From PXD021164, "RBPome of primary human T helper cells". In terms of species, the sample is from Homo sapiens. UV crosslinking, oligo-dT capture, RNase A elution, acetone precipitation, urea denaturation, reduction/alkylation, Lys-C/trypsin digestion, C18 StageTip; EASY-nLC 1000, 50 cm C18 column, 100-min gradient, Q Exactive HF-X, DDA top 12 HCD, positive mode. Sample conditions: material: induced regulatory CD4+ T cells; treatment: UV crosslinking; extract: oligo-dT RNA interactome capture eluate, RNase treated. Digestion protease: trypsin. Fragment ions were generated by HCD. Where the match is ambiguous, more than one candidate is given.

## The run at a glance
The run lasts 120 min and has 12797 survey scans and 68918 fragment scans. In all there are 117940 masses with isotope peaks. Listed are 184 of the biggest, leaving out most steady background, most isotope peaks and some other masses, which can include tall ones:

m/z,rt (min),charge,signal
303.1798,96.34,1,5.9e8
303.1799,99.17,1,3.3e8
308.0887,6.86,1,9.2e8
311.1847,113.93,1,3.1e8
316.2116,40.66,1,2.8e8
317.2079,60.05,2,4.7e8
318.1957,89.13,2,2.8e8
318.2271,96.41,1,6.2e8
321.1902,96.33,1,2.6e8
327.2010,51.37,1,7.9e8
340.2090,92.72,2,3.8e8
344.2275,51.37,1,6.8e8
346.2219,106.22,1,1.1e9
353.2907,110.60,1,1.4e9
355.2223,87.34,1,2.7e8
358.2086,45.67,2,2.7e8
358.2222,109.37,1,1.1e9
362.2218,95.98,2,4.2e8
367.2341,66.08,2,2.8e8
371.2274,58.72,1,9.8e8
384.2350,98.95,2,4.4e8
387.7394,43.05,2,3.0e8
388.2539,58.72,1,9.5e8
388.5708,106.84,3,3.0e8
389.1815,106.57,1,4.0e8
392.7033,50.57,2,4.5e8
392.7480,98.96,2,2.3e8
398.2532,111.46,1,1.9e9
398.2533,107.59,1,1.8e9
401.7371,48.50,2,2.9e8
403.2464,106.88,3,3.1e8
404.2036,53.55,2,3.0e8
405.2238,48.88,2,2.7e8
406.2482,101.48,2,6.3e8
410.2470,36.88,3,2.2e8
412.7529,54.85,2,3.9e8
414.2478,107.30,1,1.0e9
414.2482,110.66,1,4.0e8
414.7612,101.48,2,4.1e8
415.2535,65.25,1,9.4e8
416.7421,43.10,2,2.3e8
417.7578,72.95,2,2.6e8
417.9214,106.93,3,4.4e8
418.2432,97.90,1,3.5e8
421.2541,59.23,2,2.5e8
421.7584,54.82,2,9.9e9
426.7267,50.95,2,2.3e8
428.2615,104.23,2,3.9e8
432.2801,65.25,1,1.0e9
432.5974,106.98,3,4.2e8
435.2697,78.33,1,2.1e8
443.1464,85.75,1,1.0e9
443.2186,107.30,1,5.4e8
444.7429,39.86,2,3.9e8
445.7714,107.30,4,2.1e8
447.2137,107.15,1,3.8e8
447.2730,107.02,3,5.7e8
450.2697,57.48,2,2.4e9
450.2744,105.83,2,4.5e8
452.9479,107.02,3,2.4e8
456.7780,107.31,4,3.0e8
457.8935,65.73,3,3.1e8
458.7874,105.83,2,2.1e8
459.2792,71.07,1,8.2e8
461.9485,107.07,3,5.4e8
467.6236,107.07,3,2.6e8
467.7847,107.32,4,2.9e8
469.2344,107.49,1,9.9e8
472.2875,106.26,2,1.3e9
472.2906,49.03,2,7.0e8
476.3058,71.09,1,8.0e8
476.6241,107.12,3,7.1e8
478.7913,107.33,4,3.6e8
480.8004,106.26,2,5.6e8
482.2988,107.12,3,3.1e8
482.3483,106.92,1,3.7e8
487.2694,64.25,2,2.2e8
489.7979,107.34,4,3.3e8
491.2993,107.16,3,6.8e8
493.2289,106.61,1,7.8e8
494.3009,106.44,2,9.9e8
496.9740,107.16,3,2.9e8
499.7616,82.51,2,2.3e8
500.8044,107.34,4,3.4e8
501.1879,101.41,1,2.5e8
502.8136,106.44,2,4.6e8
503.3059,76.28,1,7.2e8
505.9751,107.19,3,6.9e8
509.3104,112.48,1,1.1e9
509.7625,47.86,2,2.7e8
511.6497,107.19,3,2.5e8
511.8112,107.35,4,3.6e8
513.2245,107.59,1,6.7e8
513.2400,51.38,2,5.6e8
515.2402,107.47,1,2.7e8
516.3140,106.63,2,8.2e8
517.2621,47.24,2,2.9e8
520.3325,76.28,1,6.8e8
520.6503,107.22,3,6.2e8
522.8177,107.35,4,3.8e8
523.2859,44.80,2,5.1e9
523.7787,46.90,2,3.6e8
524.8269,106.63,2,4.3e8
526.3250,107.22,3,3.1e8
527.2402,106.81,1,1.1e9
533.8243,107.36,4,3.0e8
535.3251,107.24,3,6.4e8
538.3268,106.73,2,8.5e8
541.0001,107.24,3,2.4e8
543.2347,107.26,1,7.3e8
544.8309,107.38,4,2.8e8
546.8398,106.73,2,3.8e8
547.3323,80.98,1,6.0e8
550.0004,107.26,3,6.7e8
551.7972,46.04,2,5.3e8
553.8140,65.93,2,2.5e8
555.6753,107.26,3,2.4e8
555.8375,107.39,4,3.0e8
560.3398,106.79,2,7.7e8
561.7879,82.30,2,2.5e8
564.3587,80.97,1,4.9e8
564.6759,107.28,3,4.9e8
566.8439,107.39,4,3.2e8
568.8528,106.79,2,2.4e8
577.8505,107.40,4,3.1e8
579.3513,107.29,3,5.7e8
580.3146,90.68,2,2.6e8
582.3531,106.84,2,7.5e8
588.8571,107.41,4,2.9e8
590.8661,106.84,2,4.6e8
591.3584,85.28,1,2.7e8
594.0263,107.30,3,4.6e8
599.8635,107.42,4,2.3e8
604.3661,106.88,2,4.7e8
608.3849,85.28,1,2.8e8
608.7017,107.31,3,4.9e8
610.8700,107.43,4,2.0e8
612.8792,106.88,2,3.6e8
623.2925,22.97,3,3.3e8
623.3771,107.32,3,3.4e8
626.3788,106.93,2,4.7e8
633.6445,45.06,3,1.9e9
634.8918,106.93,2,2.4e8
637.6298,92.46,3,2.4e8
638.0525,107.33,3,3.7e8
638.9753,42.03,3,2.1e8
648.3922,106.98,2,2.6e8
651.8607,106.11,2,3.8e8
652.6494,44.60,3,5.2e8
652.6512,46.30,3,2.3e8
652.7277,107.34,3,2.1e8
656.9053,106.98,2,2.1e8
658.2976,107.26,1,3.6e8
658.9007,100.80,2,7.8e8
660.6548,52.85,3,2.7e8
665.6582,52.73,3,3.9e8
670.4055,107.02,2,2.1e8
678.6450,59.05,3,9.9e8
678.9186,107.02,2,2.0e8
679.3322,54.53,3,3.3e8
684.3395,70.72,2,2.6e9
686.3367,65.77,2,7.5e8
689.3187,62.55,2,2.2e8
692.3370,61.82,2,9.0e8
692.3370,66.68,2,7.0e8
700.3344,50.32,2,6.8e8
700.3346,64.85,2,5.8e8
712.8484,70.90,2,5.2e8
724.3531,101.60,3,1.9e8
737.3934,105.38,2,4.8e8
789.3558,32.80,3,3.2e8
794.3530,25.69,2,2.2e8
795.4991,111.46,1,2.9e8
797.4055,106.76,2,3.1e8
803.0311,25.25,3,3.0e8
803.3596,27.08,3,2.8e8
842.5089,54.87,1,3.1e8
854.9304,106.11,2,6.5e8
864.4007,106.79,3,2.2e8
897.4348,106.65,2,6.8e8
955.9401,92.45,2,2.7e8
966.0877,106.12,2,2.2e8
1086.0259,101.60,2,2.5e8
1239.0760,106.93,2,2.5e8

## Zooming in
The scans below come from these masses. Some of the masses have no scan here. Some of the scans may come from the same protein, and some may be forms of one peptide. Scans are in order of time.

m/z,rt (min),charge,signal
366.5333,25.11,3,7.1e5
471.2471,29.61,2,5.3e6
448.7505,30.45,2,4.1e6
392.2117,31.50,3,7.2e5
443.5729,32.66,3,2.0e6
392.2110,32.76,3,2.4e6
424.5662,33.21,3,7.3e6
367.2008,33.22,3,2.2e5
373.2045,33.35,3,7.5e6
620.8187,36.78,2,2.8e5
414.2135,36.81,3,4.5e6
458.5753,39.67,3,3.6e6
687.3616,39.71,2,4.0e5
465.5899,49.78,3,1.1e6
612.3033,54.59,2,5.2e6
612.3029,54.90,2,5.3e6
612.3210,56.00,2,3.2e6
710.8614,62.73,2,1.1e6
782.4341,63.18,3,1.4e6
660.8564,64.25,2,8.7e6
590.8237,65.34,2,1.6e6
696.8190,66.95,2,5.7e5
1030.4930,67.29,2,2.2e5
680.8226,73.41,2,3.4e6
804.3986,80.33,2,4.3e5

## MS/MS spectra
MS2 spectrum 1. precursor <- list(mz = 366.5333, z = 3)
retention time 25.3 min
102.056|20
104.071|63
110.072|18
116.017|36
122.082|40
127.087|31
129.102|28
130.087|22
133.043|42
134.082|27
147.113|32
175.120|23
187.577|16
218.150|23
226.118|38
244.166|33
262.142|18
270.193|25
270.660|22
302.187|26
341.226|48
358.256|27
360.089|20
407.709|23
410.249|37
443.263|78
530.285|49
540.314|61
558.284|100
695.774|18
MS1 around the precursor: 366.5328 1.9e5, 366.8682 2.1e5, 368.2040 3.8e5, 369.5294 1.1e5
Assignment: RIAC(cam)GPPQAK
ID confidence: 99%
Source protein: Protein PRRC2C (PRRC2C, Q9Y520)
Ions assigned: 127.09: b2-NH3++; 129.10: y1-H2O+; 130.09: y1-NH3+; 133.04: imm(C(cam)); 147.11: y1+; 218.15: y2+; 226.12: internal-PQ; 270.19: b2+; 270.66: y5++; 341.23: b3+; 443.26: y4+; 530.29: a5+; 540.31: y5+; 558.28: b5+

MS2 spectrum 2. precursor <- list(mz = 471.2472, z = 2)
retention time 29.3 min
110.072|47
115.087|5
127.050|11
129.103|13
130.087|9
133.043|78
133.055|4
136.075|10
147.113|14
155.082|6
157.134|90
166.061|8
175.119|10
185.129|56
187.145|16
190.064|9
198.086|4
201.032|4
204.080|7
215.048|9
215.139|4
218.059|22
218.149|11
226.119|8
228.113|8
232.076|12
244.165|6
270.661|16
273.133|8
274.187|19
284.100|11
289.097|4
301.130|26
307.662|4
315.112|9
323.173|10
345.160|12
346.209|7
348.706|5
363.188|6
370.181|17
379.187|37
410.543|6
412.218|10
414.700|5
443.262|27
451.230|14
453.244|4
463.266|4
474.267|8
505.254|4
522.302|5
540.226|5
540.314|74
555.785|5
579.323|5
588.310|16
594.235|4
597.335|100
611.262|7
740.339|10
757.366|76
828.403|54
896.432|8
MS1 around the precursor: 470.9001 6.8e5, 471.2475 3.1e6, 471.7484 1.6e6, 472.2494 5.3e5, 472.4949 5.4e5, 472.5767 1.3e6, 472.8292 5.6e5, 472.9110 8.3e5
Relative to scan 1, this peptide measures about 156.10 Da lighter. The peaks in common include that scan's y1+, y2+, y4+, y5+ and y5++. Moved by the same mass: that scan's b3+ to 185.13 (b2+ here).
Assignment: IAC(cam)GPPQAK
ID confidence: 99%
Source protein: Protein PRRC2C (PRRC2C, Q9Y520)
Ions assigned: 129.10: y1-H2O+; 130.09: y1-NH3+; 133.04: imm(C(cam)); 147.11: y1+; 155.08: internal-GP; 157.13: a2+; 185.13: b2+; 190.06: internal-C(cam)G-CO; 204.08: internal-AC(cam)-CO; 218.06: internal-C(cam)G; 218.15: y2+; 226.12: internal-PQ; 232.08: internal-AC(cam); 270.66: y5++; 289.10: internal-AC(cam)G; 315.11: internal-C(cam)GP; 323.17: internal-PPQ; 345.16: b3+; 346.21: y3+; 379.19: y7++; 443.26: y4+; 540.31: y5+; 597.34: y6+; 740.34: y7-NH3+; 757.37: y7+; 828.40: y8+

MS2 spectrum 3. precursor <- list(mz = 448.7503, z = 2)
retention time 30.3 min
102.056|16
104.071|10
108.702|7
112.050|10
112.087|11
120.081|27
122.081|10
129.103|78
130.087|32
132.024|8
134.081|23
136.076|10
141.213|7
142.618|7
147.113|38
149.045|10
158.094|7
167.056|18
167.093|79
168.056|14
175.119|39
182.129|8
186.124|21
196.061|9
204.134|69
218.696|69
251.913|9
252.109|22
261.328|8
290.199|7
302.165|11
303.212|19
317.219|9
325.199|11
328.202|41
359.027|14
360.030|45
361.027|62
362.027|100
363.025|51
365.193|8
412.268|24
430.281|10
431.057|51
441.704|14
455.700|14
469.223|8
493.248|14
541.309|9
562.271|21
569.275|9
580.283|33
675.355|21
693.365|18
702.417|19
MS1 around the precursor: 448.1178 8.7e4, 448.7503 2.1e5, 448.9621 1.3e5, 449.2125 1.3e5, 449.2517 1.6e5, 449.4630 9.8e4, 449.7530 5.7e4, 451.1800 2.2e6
Assignment: H(cam)GLQSLGK
ID confidence: 80%
Alternative assignments: (cam)-HGLQSLGK (confidence 10%)
Source protein: Protein PRRC2C (PRRC2C, Q9Y520) (or a close relative)
Ions assigned (top candidate): 129.10: y1-H2O+; 130.09: y1-NH3+; 147.11: y1+; 167.09: a1+; 186.12: y2-H2O+; 204.13: y2+; 252.11: b2+; 317.22: y3+; 365.19: b3+; 493.25: b4+; 562.27: b5-H2O+; 580.28: b5+; 675.36: b6-H2O+; 693.37: b6+; 702.42: y7+

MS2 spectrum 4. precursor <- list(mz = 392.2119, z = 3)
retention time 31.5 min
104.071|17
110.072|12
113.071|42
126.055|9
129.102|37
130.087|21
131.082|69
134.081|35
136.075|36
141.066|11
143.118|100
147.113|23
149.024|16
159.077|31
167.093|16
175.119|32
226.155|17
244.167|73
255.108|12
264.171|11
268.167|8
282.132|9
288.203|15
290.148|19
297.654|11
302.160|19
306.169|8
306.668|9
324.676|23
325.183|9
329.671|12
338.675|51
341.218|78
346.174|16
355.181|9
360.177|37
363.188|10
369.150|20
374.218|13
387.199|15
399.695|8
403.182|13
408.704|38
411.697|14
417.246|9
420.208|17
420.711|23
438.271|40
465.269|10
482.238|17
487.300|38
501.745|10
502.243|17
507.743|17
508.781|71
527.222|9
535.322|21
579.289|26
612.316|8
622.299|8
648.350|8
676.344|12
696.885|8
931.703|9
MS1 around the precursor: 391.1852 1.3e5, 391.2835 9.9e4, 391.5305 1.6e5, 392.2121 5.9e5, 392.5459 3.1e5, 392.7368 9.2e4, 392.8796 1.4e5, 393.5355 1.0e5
Assignment: GTSSH(cam)LPPPPK
ID confidence: 70%
Alternative assignments: anything else (confidence 30%)
Source protein: Protein PRRC2C (PRRC2C, Q9Y520), if the peptide is right
Ions assigned: 110.07: imm(H); 129.10: y1-H2O+; 130.09: y1-NH3+; 131.08: a2+; 141.07: b2-H2O+; 147.11: y1+; 159.08: b2+; 226.16: y2-H2O+; 244.17: y2+; 255.11: b5-H2O++; 268.17: y5++; 341.22: y3+; 360.18: b7-H2O++; 369.15: internal-SSH(cam); 408.70: b8-H2O++; 438.27: y4+; 465.27: y8++; 482.24: internal-SSH(cam)L; 508.78: y9++; 527.22: b5+; 535.32: y5+; 622.30: b6-H2O+

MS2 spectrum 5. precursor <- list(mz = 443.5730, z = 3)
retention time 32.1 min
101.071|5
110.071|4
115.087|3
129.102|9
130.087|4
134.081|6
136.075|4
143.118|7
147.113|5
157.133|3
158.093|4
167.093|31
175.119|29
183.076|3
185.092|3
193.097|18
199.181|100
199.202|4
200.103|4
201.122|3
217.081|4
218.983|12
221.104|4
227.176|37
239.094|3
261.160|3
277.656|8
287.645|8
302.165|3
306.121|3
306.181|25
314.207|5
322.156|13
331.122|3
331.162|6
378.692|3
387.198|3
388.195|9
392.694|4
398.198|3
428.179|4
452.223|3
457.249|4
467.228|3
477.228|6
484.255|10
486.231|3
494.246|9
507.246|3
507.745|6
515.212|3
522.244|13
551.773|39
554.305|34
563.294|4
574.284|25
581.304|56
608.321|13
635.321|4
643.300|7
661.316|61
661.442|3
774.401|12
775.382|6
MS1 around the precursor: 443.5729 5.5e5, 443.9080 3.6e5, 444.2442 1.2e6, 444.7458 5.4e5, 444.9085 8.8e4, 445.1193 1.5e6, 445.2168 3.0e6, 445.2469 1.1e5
Assignment: LLAQQH(cam)PPPDR
ID confidence: 90%
Source protein: Protein PRRC2C (PRRC2C, Q9Y520)
Ions assigned: 101.07: imm(Q); 110.07: imm(H); 158.09: y1-NH3+; 175.12: y1+; 199.18: a2+; 200.10: internal-AQ; 227.18: b2+; 387.20: y3+; 388.20: y6++; 452.22: y7++; 467.23: y4-NH3+; 484.26: y4+; 507.25: y8-H2O++; 507.75: y8-NH3++; 522.24: internal-AQQH(cam); 551.77: y9++; 563.29: y5-H2O+; 581.30: y5+; 608.32: y10++; 775.38: y6+

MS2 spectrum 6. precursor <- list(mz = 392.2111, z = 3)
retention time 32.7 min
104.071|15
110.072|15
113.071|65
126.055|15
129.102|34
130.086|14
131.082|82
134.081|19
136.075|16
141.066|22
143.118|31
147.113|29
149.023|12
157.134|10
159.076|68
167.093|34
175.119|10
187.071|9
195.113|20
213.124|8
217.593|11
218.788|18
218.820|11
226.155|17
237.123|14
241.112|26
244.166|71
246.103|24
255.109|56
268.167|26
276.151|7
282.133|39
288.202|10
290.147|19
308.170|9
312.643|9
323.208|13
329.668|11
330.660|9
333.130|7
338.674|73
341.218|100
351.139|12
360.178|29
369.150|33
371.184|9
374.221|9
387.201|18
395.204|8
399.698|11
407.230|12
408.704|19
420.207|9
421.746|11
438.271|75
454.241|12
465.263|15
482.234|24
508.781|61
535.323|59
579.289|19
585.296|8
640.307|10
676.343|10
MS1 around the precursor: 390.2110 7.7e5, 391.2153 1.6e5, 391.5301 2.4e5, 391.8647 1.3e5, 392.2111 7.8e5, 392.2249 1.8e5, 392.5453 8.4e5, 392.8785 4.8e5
Assignment: GTSSH(cam)LPPPPK
ID confidence: 75%
Alternative assignments: anything else (confidence 25%)
Source protein: Protein PRRC2C (PRRC2C, Q9Y520), if the peptide is right
Ions assigned: 110.07: imm(H); 129.10: y1-H2O+; 130.09: y1-NH3+; 131.08: a2+; 141.07: b2-H2O+; 147.11: y1+; 159.08: b2+; 195.11: internal-PP; 226.16: y2-H2O+; 244.17: y2+; 255.11: b5-H2O++; 268.17: y5++; 308.17: internal-H(cam)L; 323.21: y3-H2O+; 341.22: y3+; 351.14: internal-SSH(cam)-H2O; 360.18: b7-H2O++; 369.15: internal-SSH(cam); 395.20: internal-SH(cam)L; 408.70: b8-H2O++; 421.75: y7++; 438.27: y4+; 465.26: y8++; 482.23: internal-SSH(cam)L; 508.78: y9++; 535.32: y5+; 640.31: b6+

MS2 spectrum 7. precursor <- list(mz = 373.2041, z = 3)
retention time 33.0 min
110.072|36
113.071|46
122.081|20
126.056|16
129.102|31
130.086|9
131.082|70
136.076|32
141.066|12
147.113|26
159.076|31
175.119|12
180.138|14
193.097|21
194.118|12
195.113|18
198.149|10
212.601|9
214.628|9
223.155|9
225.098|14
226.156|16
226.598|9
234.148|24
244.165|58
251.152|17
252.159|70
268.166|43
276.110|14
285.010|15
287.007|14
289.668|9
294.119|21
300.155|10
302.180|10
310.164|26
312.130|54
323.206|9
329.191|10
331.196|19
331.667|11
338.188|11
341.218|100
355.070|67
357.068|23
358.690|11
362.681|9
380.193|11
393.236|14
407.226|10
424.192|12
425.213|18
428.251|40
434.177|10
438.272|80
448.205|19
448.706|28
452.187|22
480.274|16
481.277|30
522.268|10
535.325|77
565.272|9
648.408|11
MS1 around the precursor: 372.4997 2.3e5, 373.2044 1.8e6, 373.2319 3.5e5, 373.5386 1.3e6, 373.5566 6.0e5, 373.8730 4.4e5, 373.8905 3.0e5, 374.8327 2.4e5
Assignment: GTSSHLPPPPK
ID confidence: 99%
Source protein: Protein PRRC2C (PRRC2C, Q9Y520)
Ions assigned: 110.07: imm(H); 129.10: y1-H2O+; 130.09: y1-NH3+; 131.08: a2+; 141.07: b2-H2O+; 147.11: y1+; 159.08: b2+; 195.11: internal-PP; 223.16: internal-HL-CO; 225.10: internal-SH; 226.60: b5-H2O++; 244.17: y2+; 251.15: internal-HL; 268.17: y5++; 294.12: internal-SSH-H2O; 312.13: internal-SSH; 331.67: b7-H2O++; 341.22: y3+; 380.19: b8-H2O++; 393.24: y7++; 425.21: internal-SSHL; 438.27: y4+; 452.19: b5-H2O+; 480.27: y9++; 535.33: y5+; 565.27: b6-H2O+; 648.41: y6+
Probably mixed in: KPPTGPLPPSK, 3+, precursor 373.56. Ions: 226.16: b2+; 323.21: b3+; 331.20: y3+; 428.25: y4+; 481.28: b5+

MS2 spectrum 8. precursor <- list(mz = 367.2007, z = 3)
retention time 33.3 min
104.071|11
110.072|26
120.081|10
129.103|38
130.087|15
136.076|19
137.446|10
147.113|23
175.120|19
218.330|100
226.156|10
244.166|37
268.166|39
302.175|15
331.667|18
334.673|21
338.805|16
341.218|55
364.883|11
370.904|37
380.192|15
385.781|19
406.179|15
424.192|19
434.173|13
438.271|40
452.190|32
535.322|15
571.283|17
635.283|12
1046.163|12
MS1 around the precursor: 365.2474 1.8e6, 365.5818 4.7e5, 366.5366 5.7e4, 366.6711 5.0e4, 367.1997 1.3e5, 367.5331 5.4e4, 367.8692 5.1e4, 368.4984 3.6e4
Assignment: GT(-h2o)SSHLPPPPK
ID confidence: 40%
Alternative assignments: GTS(-h2o)SHLPPPPK (confidence 20%); GTSS(-h2o)HLPPPPK (confidence 20%); anything else (confidence 20%)
Source protein: Protein PRRC2C (PRRC2C, Q9Y520)
Ions assigned (top candidate): 110.07: imm(H); 129.10: y1-H2O+; 130.09: y1-NH3+; 147.11: y1+; 226.16: y2-H2O+; 244.17: y2+; 268.17: y5++; 331.67: b7++; 341.22: y3+; 380.19: b8++; 424.19: a5+; 438.27: y4+; 452.19: b5+; 535.32: y5+

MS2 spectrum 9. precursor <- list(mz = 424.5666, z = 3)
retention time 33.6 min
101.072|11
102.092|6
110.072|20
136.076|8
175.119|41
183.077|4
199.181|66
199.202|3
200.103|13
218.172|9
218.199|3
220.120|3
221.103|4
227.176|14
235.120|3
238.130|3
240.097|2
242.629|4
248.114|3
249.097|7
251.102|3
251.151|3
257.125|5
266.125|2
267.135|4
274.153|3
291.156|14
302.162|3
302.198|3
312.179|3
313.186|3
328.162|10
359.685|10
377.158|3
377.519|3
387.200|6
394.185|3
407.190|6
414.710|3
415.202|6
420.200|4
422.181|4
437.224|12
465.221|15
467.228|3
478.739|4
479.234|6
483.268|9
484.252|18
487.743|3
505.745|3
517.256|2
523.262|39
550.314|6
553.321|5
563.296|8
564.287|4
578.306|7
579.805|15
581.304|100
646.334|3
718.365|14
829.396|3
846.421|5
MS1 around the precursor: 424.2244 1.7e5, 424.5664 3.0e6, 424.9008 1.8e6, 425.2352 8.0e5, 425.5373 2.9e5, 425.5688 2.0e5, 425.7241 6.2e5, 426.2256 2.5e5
Compared with scan 5, this peptide measures about 57.02 Da lighter. The peaks in common include that scan's b2+, y1+, y3+, y4+ and y5+. Shifted by that mass, divided by the ion's charge: scan 5's y6+ to 718.37, y6++ to 359.69, y9++ to 523.26, y10++ to 579.81.
Assignment: LLAQQHPPPDR
ID confidence: 99%
Source protein: Protein PRRC2C (PRRC2C, Q9Y520)
Ions assigned: 101.07: imm(Q); 110.07: imm(H); 175.12: y1+; 199.18: a2+; 200.10: internal-AQ; 227.18: b2+; 235.12: internal-HP; 238.13: internal-QH-CO; 242.63: y4++; 257.13: internal-QQ; 266.13: internal-QH; 291.16: y5++; 313.19: internal-LAQ; 328.16: internal-AQQ; 359.69: y6++; 387.20: y3+; 394.19: internal-QQH; 407.19: internal-PPPD; 414.71: y7-H2O++; 415.20: y7-NH3++; 465.22: internal-AQQH; 467.23: y4-NH3+; 478.74: y8-H2O++; 479.23: y8-NH3++; 483.27: b9-NH3++; 484.25: y4+; 487.74: y8++; 523.26: y9++; 563.30: y5-H2O+; 579.81: y10++; 581.30: y5+; 718.37: y6+; 829.40: y7-NH3+; 846.42: y7+

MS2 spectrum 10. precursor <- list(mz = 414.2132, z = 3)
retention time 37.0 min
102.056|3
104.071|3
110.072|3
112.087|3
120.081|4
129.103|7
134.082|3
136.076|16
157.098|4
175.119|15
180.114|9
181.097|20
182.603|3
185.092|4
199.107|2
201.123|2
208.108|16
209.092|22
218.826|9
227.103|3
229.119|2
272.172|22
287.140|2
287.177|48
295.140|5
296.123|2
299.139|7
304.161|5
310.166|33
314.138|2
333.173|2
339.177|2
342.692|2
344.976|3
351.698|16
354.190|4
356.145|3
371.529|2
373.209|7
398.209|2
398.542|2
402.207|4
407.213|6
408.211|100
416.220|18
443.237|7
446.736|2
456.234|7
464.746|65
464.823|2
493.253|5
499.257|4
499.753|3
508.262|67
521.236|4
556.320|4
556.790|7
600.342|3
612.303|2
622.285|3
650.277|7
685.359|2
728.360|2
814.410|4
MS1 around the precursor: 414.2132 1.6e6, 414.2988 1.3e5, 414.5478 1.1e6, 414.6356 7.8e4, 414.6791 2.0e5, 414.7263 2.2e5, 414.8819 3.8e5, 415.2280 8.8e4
Assignment: QPSPEEIRER
ID confidence: 99%
Source protein: Protein PRRC2C (PRRC2C, Q9Y520)
Ions assigned: 102.06: imm(E); 112.09: imm(R-NH3); 157.10: internal-PS-CO; 175.12: y1+; 185.09: internal-PS; 199.11: internal-PE-CO; 208.11: b2-H2O+; 209.09: b2-NH3+; 227.10: internal-PE; 287.18: y4++; 295.14: b3-H2O+; 296.12: b3-NH3+; 304.16: y2+; 310.17: y7+++; 339.18: y8+++; 342.69: y5-H2O++; 351.70: y5++; 356.15: internal-PEE; 371.53: y9+++; 407.21: y6-H2O++; 408.21: prec-H2O+++; 416.22: y6++; 443.24: y3-NH3+; 456.23: y7-NH3++; 464.75: y7++; 499.26: y8-H2O++; 499.75: y8-NH3++; 508.26: y8++; 521.24: b5-H2O+; 556.32: y4-NH3+; 556.79: y9++; 650.28: b6-H2O+; 685.36: y5-NH3+; 814.41: y6-NH3+

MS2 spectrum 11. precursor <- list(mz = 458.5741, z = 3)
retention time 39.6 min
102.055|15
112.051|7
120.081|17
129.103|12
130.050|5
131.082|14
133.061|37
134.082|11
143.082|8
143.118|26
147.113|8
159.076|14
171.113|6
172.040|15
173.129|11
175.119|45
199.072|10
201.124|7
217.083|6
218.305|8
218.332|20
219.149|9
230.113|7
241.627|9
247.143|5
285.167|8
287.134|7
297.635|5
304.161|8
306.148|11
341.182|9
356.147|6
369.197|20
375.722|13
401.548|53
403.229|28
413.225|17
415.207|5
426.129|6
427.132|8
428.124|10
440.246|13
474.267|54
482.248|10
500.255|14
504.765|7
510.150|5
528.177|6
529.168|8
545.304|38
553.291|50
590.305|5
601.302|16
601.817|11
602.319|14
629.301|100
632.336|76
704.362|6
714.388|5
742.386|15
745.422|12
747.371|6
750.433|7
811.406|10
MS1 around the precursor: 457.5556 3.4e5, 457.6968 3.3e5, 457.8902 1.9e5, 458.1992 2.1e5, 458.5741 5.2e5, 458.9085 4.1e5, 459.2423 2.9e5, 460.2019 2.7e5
Assignment: RQQSEISAAVER
ID confidence: 99%
Source protein: Protein PRRC2C (PRRC2C, Q9Y520)
Ions assigned: 102.06: imm(E); 131.08: internal-SA-CO; 134.08: b2-H2O++; 143.08: internal-AA; 143.12: internal-AV-CO; 159.08: internal-SA; 171.11: internal-AV; 173.13: internal-IS-CO; 175.12: y1+; 199.07: internal-SE-H2O; 201.12: internal-IS; 217.08: internal-SE; 230.11: internal-SAA; 241.63: b4-H2O++; 285.17: b2+; 287.13: y2-NH3+; 304.16: y2+; 306.15: b5-H2O++; 403.23: y3+; 413.23: b3+; 415.21: b7++; 474.27: y4+; 482.25: b4-H2O+; 500.26: b4+; 545.30: y5+; 601.30: a5+; 629.30: b5+; 632.34: y6+; 714.39: a6+; 742.39: b6+; 745.42: y7+; 811.41: b7-H2O+

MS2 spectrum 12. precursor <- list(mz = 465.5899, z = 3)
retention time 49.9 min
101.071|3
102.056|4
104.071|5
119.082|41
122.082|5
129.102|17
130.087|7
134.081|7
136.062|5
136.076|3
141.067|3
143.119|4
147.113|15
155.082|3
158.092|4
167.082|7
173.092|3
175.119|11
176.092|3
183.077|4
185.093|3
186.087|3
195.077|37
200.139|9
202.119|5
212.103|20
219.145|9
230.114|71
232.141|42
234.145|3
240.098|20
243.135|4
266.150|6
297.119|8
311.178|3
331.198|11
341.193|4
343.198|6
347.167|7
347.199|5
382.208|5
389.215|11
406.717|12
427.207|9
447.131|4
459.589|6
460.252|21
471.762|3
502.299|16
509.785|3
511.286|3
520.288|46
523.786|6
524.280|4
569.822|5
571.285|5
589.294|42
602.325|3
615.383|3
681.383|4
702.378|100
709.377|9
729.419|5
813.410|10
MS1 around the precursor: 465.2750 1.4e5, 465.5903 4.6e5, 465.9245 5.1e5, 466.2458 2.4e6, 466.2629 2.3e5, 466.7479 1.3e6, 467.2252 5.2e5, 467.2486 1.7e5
Assignment: (cam)-QAVPGRPGPFPSK
ID confidence: 85%
Alternative assignments: anything else (confidence 15%)
Source protein: Protein PRRC2C (PRRC2C, Q9Y520)
Ions assigned: 101.07: imm(Q); 129.10: y1-H2O+; 130.09: y1-NH3+; 147.11: y1+; 158.09: a1+; 186.09: b1+; 234.15: y2+; 240.10: b2-NH3+; 331.20: y3+; 459.59: prec-H2O+++; 460.25: y4-H2O+; 471.76: y9++; 511.29: y10-H2O++; 520.29: y10++; 569.82: y11++

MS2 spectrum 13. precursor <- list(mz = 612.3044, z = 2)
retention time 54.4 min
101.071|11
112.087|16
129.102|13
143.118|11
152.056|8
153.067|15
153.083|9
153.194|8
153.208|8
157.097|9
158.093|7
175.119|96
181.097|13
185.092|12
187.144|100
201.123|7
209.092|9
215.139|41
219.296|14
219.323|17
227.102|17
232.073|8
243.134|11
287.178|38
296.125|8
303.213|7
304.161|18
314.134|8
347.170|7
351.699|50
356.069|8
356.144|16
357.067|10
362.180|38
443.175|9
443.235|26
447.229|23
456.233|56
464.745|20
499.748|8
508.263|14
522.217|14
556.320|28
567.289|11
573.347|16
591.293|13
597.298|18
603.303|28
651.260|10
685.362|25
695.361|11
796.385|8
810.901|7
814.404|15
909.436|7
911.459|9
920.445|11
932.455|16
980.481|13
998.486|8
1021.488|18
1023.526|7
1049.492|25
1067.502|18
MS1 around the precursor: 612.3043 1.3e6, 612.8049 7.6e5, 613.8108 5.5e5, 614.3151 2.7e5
Relative to scan 10, the neutral mass is about 17.02 Da lighter. Recurring here: that scan's y1+, y2+, y5++, y7++ and y8++.
Assignment: (pyro)-QPSPEEIRER
ID confidence: 99%
Source protein: Protein PRRC2C (PRRC2C, Q9Y520)
Ions assigned: 101.07: imm(Q); 112.09: imm(R-NH3); 157.10: internal-PS-CO; 158.09: y1-NH3+; 175.12: y1+; 181.10: a2+; 185.09: internal-PS; 209.09: b2+; 215.14: internal-EI-CO; 227.10: internal-PE; 243.13: internal-EI; 296.13: b3+; 304.16: y2+; 314.13: internal-SPE; 351.70: y5++; 356.14: internal-PEE; 443.18: internal-SPEE; 443.24: y3-NH3+; 456.23: y7-NH3++; 464.75: y7++; 499.75: y8-NH3++; 508.26: y8++; 522.22: b5+; 556.32: y4-NH3+; 573.35: y4+; 603.30: prec-H2O++; 651.26: b6+; 685.36: y5-NH3+; 814.40: y6-NH3+; 911.46: y7-NH3+; 920.45: b8+; 998.49: y8-NH3+; 1021.49: a9+; 1049.49: b9+

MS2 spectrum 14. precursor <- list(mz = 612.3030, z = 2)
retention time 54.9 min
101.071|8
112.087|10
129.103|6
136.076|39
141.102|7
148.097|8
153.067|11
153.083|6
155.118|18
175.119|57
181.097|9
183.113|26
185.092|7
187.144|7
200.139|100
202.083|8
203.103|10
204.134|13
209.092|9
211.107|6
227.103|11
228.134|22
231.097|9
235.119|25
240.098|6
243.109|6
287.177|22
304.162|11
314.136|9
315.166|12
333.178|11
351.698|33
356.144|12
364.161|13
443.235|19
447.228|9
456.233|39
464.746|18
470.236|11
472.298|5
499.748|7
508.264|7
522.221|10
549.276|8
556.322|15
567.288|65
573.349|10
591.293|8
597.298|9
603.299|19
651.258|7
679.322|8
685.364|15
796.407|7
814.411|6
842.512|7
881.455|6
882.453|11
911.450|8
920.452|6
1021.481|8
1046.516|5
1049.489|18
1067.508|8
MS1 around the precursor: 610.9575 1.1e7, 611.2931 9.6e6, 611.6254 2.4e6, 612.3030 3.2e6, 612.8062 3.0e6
The same precursor as scan 13. The peaks in common include that scan's b8+, b9+, y1+, y2+, y4+, y5++, y7++ and y8++.
Assignment: (pyro)-QPSPEEIRER
ID confidence: 99%
Source protein: Protein PRRC2C (PRRC2C, Q9Y520)
Ions assigned: 101.07: imm(Q); 112.09: imm(R-NH3); 175.12: y1+; 181.10: a2+; 209.09: b2+; 304.16: y2+; 314.14: internal-SPE; 351.70: y5++; 356.14: internal-PEE; 443.24: y3-NH3+; 456.23: y7-NH3++; 464.75: y7++; 499.75: y8-NH3++; 508.26: y8++; 522.22: b5+; 556.32: y4-NH3+; 573.35: y4+; 603.30: prec-H2O++; 651.26: b6+; 685.36: y5-NH3+; 814.41: y6-NH3+; 911.45: y7-NH3+; 920.45: b8+; 1049.49: b9+

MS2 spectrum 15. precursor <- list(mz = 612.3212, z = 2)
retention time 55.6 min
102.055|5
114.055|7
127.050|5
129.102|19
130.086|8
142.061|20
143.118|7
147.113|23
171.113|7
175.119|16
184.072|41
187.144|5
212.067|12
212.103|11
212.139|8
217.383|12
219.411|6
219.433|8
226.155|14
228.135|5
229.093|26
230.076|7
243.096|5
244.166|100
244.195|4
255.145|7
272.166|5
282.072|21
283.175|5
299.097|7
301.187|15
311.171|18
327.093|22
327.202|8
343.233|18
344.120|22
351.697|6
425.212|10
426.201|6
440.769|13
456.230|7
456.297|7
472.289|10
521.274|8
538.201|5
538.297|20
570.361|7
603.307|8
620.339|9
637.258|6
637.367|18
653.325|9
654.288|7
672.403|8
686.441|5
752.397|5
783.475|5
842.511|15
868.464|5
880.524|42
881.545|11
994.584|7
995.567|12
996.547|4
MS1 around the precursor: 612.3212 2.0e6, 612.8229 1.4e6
Assignment: (cam)-GNDPNVNIVPK
ID confidence: 55%
Alternative assignments: anything else (confidence 45%)
Source protein: Protein PRRC2C (PRRC2C, Q9Y520), if the peptide is right
Ions assigned: 129.10: y1-H2O+; 130.09: y1-NH3+; 147.11: y1+; 212.07: b2-NH3+; 212.10: internal-PN; 226.16: y2-H2O+; 228.14: internal-NI; 229.09: b2+; 230.08: internal-ND; 244.17: y2+; 311.17: internal-PNV; 327.09: b3-NH3+; 327.20: internal-VNI; 343.23: y3+; 344.12: b3+; 425.21: internal-PNVN; 426.20: internal-DPNV; 440.77: y8++; 538.30: internal-PNVNI; 570.36: y5+; 637.26: b6-NH3+; 637.37: internal-PNVNIV; 654.29: b6+; 783.48: y7+; 880.52: y8+

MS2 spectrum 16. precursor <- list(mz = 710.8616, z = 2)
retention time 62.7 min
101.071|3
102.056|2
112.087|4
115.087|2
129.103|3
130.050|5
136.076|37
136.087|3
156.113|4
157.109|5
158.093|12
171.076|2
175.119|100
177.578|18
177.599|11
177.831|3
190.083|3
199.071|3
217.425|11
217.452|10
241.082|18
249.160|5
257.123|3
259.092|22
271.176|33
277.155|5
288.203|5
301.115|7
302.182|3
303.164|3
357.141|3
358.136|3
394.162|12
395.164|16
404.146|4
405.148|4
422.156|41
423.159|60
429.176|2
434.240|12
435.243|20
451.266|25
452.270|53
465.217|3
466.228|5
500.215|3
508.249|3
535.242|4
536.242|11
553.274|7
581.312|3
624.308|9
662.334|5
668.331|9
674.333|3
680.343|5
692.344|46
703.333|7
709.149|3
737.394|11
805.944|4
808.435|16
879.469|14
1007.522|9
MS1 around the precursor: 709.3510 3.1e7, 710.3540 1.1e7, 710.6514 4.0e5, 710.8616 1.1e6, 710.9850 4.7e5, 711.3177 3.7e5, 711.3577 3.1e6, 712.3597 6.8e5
Assignment: LN(deam)GQQAALASQYR
ID confidence: 98%
Source protein: Protein PRRC2C (PRRC2C, Q9Y520)
Ions assigned: 101.07: imm(Q); 112.09: imm(R-NH3); 136.08: imm(Y); 157.11: y1-H2O+; 158.09: y1-NH3+; 175.12: y1+; 301.12: internal-N(deam)GQ; 429.18: internal-N(deam)GQQ; 536.24: y4-NH3+; 553.27: y4+; 624.31: y5+; 737.39: y6+; 808.44: y7+; 879.47: y8+; 1007.52: y9+

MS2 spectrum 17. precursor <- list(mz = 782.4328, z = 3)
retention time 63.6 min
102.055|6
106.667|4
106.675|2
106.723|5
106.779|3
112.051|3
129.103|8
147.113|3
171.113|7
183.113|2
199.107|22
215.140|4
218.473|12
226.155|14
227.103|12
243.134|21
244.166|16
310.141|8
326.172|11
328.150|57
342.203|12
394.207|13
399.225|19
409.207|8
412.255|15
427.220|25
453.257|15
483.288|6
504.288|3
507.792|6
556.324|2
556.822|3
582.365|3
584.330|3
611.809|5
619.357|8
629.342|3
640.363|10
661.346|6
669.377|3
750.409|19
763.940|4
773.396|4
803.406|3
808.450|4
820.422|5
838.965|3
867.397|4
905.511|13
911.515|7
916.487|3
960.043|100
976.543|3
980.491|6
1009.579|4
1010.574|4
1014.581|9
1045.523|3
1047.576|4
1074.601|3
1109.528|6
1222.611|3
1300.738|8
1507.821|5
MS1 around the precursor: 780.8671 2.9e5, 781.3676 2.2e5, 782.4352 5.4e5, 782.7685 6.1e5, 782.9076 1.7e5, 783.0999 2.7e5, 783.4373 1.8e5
Assignment: TPEVPPAQPKPGVAAPPEVAPAPK
ID confidence: 99%
Source protein: Protein PRRC2C (PRRC2C, Q9Y520)
Ions assigned: 102.06: imm(E); 129.10: y1-H2O+; 147.11: y1+; 171.11: a2+; 199.11: b2+; 226.16: y2-H2O+; 227.10: internal-PE; 244.17: y2+; 310.14: b3-H2O+; 326.17: internal-PEV; 328.15: b3+; 394.21: internal-PPAQ; 399.23: a4+; 409.21: b4-H2O+; 412.26: y4+; 427.22: b4+; 453.26: y9++; 483.29: y5+; 582.37: y6+; 619.36: internal-PPAQPK; 808.45: y8+; 820.42: b8+; 905.51: y9+; 911.52: y19++; 960.04: y20++; 976.54: y10+; 1009.58: y21++; 1047.58: y11+; 1300.74: y14+

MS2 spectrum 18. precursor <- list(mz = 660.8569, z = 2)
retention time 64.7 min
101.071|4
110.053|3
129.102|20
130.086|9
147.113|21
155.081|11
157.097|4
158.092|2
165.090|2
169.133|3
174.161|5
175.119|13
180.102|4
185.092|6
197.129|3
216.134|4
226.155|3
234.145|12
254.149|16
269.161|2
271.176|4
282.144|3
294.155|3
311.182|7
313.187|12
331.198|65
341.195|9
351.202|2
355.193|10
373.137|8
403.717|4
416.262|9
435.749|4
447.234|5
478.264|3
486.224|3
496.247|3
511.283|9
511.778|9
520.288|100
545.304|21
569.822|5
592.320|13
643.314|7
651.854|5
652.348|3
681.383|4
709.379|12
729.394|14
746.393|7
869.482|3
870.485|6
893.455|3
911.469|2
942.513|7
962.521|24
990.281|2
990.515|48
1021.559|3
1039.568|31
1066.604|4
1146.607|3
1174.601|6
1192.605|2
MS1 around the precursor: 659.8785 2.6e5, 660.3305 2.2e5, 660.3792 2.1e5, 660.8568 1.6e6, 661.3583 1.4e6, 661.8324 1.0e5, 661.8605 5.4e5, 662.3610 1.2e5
Relative to scan 12, the neutral mass is about 74.05 Da lighter. Shared peaks include scan 12's y1+, y2+, y3+, y10++ and y11++.
Assignment: (pyro)-QAVPGRPGPFPSK
ID confidence: 99%
Source protein: Protein PRRC2C (PRRC2C, Q9Y520)
Ions assigned: 101.07: imm(Q); 129.10: y1-H2O+; 130.09: y1-NH3+; 147.11: y1+; 155.08: a2+; 157.10: internal-PS-CO; 169.13: internal-VP-CO; 185.09: internal-PS; 197.13: internal-VP; 216.13: y2-H2O+; 234.15: y2+; 254.15: a3+; 282.14: b3+; 311.18: internal-PGR; 313.19: y3-H2O+; 331.20: y3+; 478.26: y4+; 511.28: y10-H2O++; 511.78: y10-NH3++; 520.29: y10++; 569.82: y11++; 592.32: b6+; 651.85: prec-H2O++; 652.35: prec-NH3++; 729.39: y7+; 746.39: b8+; 942.51: y9+; 962.52: a10+; 990.52: b10+; 1021.56: y10-H2O+; 1039.57: y10+; 1146.61: a12+; 1174.60: b12+

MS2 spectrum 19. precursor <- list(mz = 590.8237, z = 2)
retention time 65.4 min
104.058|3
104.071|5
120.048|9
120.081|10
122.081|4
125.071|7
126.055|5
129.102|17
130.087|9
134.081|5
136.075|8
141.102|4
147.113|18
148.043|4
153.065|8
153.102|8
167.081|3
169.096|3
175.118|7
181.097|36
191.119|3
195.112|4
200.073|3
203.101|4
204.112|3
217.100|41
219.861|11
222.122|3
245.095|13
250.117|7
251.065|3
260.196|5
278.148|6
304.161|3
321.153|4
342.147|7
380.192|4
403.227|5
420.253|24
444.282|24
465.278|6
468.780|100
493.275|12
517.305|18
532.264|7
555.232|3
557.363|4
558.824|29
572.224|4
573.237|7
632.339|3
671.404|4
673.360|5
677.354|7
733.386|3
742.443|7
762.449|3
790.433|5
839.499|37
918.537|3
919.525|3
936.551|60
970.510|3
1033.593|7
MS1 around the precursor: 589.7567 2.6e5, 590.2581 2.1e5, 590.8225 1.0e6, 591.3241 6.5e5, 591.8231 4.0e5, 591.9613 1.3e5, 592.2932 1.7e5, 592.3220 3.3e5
Assignment: M(ox)PPPANLPSLK
ID confidence: 99%
Source protein: Protein PRRC2C (PRRC2C, Q9Y520) (or a close relative)
Ions assigned: 120.05: a1+; 129.10: y1-H2O+; 130.09: y1-NH3+; 141.10: internal-PA-CO; 147.11: y1+; 169.10: internal-PA; 181.10: b2-CH4SO+; 195.11: internal-PP; 217.10: a2+; 245.10: b2+; 260.20: y2+; 278.15: b3-CH4SO+; 342.15: b3+; 380.19: internal-PPAN; 420.25: y8++; 444.28: y4+; 468.78: y9++; 493.28: internal-PPANL; 517.31: y10++; 557.36: y5+; 558.82: prec-CH4SO++; 671.40: y6+; 742.44: y7+; 839.50: y8+; 918.54: y9-H2O+; 919.53: y9-NH3+; 936.55: y9+; 1033.59: y10+

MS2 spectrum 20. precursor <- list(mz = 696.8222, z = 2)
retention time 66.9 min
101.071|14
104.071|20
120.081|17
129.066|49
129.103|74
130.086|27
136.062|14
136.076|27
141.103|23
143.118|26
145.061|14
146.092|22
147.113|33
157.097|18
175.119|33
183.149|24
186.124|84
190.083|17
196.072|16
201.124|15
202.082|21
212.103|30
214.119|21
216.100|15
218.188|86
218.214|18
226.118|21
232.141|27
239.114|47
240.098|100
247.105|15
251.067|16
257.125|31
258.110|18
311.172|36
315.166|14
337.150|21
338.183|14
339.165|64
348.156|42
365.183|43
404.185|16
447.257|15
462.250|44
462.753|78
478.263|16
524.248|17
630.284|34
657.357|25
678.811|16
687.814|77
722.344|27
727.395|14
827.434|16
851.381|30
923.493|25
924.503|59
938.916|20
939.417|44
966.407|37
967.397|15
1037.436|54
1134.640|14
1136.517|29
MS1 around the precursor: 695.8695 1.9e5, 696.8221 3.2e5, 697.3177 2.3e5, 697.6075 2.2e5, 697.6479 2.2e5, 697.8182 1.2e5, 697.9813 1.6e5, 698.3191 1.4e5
Assignment: QQVADEDEIW(diox)K
ID confidence: 90%
Source protein: Protein PRRC2C (PRRC2C, Q9Y520)
Ions assigned: 101.07: a1+; 129.10: y1-H2O+; 130.09: y1-NH3+; 147.11: y1+; 239.11: b2-H2O+; 240.10: b2-NH3+; 257.13: b2+; 338.18: b3-H2O+; 339.17: b3-NH3+; 348.16: y2-NH3+; 365.18: y2+; 478.26: y3+; 524.25: b5-H2O+; 687.81: prec-H2O++; 722.34: y5+; 851.38: y6+; 966.41: y7+; 1037.44: y8+; 1136.52: y9+

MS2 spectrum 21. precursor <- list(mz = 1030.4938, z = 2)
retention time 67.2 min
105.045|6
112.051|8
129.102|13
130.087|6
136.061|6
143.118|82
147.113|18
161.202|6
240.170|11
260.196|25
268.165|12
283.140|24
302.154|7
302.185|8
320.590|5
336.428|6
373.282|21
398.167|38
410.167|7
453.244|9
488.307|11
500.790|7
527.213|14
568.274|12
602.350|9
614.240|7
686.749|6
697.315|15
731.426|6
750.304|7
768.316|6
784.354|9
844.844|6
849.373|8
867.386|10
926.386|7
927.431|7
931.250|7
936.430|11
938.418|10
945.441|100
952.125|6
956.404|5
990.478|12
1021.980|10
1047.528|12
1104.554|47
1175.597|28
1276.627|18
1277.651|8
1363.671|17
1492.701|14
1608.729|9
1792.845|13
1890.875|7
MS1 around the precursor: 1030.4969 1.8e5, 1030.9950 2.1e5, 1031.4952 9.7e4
Assignment: (cam)-LPGQDESTAGTSEQNDILK
ID confidence: 80%
Alternative assignments: anything else (confidence 20%)
Source protein: Protein PRRC2C (PRRC2C, Q9Y520), if the peptide is right
Ions assigned: 129.10: y1-H2O+; 130.09: y1-NH3+; 143.12: a1+; 147.11: y1+; 240.17: a2+; 260.20: y2+; 268.17: b2+; 283.14: internal-PGQ; 373.28: y3+; 398.17: internal-PGQD; 453.24: b4+; 488.31: y4+; 527.21: internal-PGQDE; 568.27: b5+; 602.35: y5+; 614.24: internal-PGQDES; 697.32: b6+; 784.35: b7+; 867.39: b8-H2O+; 936.43: y18-H2O++; 938.42: b9-H2O+; 945.44: y18++; 1021.98: prec-NH3++; 1047.53: y9+; 1104.55: y10+; 1175.60: y11+; 1276.63: y12+; 1363.67: y13+; 1492.70: y14+; 1792.85: y17+

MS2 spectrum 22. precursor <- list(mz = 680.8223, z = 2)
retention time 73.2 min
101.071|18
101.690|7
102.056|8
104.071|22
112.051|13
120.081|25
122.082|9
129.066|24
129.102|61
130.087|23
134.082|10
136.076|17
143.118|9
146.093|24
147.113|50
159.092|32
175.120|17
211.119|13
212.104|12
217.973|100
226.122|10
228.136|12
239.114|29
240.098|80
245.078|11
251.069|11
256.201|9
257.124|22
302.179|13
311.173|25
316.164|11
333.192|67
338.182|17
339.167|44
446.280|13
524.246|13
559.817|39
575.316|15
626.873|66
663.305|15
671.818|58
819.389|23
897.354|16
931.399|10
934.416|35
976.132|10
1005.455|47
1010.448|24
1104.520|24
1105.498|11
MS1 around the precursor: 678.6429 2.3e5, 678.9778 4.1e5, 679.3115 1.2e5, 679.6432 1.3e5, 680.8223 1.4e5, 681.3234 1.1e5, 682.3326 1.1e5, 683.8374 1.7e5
Against scan 20, the neutral mass is about 32.00 Da lighter. Recurring here: that scan's b2+ and y1+. Shifted by that mass: that scan's y2+ to 333.19, y6+ to 819.39, y7+ to 934.42, y8+ to 1005.46, y9+ to 1104.52.
Assignment: QQVADEDEIWK
ID confidence: 99%
Source protein: Protein PRRC2C (PRRC2C, Q9Y520)
Ions assigned: 101.07: a1+; 102.06: imm(E); 129.10: y1-H2O+; 130.09: y1-NH3+; 147.11: y1+; 159.09: imm(W); 228.14: internal-QV; 239.11: b2-H2O+; 240.10: b2-NH3+; 245.08: internal-DE; 257.12: b2+; 316.16: y2-NH3+; 333.19: y2+; 338.18: b3-H2O+; 339.17: b3-NH3+; 446.28: y3+; 524.25: b5-H2O+; 575.32: y4+; 671.82: prec-H2O++; 819.39: y6+; 897.35: b8-H2O+; 934.42: y7+; 1005.46: y8+; 1010.45: b9-H2O+; 1104.52: y9+

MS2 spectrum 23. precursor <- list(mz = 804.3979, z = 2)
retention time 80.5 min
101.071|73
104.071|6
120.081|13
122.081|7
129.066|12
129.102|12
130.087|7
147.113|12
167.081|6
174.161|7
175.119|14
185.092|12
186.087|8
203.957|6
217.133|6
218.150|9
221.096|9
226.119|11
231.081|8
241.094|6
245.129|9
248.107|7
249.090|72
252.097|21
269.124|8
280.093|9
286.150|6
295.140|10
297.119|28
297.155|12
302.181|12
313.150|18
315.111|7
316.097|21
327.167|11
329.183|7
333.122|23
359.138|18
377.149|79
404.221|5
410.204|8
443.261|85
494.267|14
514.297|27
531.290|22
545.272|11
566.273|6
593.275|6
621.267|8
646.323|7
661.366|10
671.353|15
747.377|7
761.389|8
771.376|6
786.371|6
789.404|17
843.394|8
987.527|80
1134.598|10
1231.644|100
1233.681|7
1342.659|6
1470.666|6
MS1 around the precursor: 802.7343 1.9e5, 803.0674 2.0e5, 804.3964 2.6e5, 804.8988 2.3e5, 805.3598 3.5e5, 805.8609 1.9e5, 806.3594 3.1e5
Assignment: M(ox)TQPFPTQFAPQAK
ID confidence: 99%
Source protein: a variant or close relative of Protein PRRC2C (PRRC2C, Q9Y520)
Ions assigned: 101.07: imm(Q); 120.08: imm(F); 129.10: y1-H2O+; 130.09: y1-NH3+; 147.11: y1+; 185.09: b2-CH4SO+; 217.13: internal-PF-CO; 218.15: y2+; 221.10: a2+; 226.12: internal-QP; 231.08: b2-H2O+; 245.13: internal-PF; 249.09: b2+; 297.16: internal-APQ; 313.15: b3-CH4SO+; 327.17: internal-TQP; 329.18: y3-NH3+; 359.14: b3-H2O+; 377.15: b3+; 410.20: b4-CH4SO+; 443.26: y4+; 494.27: y9++; 514.30: y5+; 545.27: internal-PTQFA; 593.28: a5+; 621.27: b5+; 661.37: y6+; 671.35: y12-H2O++; 987.53: y9+; 1134.60: y10+; 1231.64: y11+

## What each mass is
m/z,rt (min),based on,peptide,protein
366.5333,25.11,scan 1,RIAC(cam)GPPQAK,PRRC2C
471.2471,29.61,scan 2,IAC(cam)GPPQAK,PRRC2C
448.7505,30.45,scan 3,H(cam)GLQSLGK (site uncertain),PRRC2C (or a close relative)
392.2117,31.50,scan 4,GTSSH(cam)LPPPPK (uncertain),"PRRC2C, if the peptide is right"
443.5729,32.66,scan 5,LLAQQH(cam)PPPDR,PRRC2C
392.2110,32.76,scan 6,GTSSH(cam)LPPPPK (uncertain),"PRRC2C, if the peptide is right"
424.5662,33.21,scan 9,LLAQQHPPPDR,PRRC2C
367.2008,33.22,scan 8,GT(-h2o)SSHLPPPPK (site uncertain),PRRC2C
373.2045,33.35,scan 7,GTSSHLPPPPK,PRRC2C
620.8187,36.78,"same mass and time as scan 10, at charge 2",QPSPEEIRER,PRRC2C
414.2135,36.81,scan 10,QPSPEEIRER,PRRC2C
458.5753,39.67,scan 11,RQQSEISAAVER,PRRC2C
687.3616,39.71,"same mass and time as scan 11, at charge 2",RQQSEISAAVER,PRRC2C
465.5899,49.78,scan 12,(cam)-QAVPGRPGPFPSK,PRRC2C
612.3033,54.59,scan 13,(pyro)-QPSPEEIRER,PRRC2C
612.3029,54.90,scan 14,(pyro)-QPSPEEIRER,PRRC2C
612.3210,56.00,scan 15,(cam)-GNDPNVNIVPK (uncertain),"PRRC2C, if the peptide is right"
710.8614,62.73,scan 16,LN(deam)GQQAALASQYR,PRRC2C
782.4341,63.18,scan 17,TPEVPPAQPKPGVAAPPEVAPAPK,PRRC2C
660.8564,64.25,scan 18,(pyro)-QAVPGRPGPFPSK,PRRC2C
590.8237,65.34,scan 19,M(ox)PPPANLPSLK,PRRC2C (or a close relative)
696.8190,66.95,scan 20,QQVADEDEIW(diox)K,PRRC2C
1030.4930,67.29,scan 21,(cam)-LPGQDESTAGTSEQNDILK (uncertain),"PRRC2C, if the peptide is right"
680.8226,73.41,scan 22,QQVADEDEIWK,PRRC2C
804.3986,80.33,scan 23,M(ox)TQPFPTQFAPQAK,a variant or close relative of PRRC2C

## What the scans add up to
- Scans 1, 2, 3, 5, 7, 8, 9, 10, 11, 12, 13, 14, 16, 17, 18, 19, 20, 22 and 23: 13 peptides of Protein PRRC2C (PRRC2C, Q9Y520) or of its close relatives. Scans 4, 6, 15 and 21 may belong here too.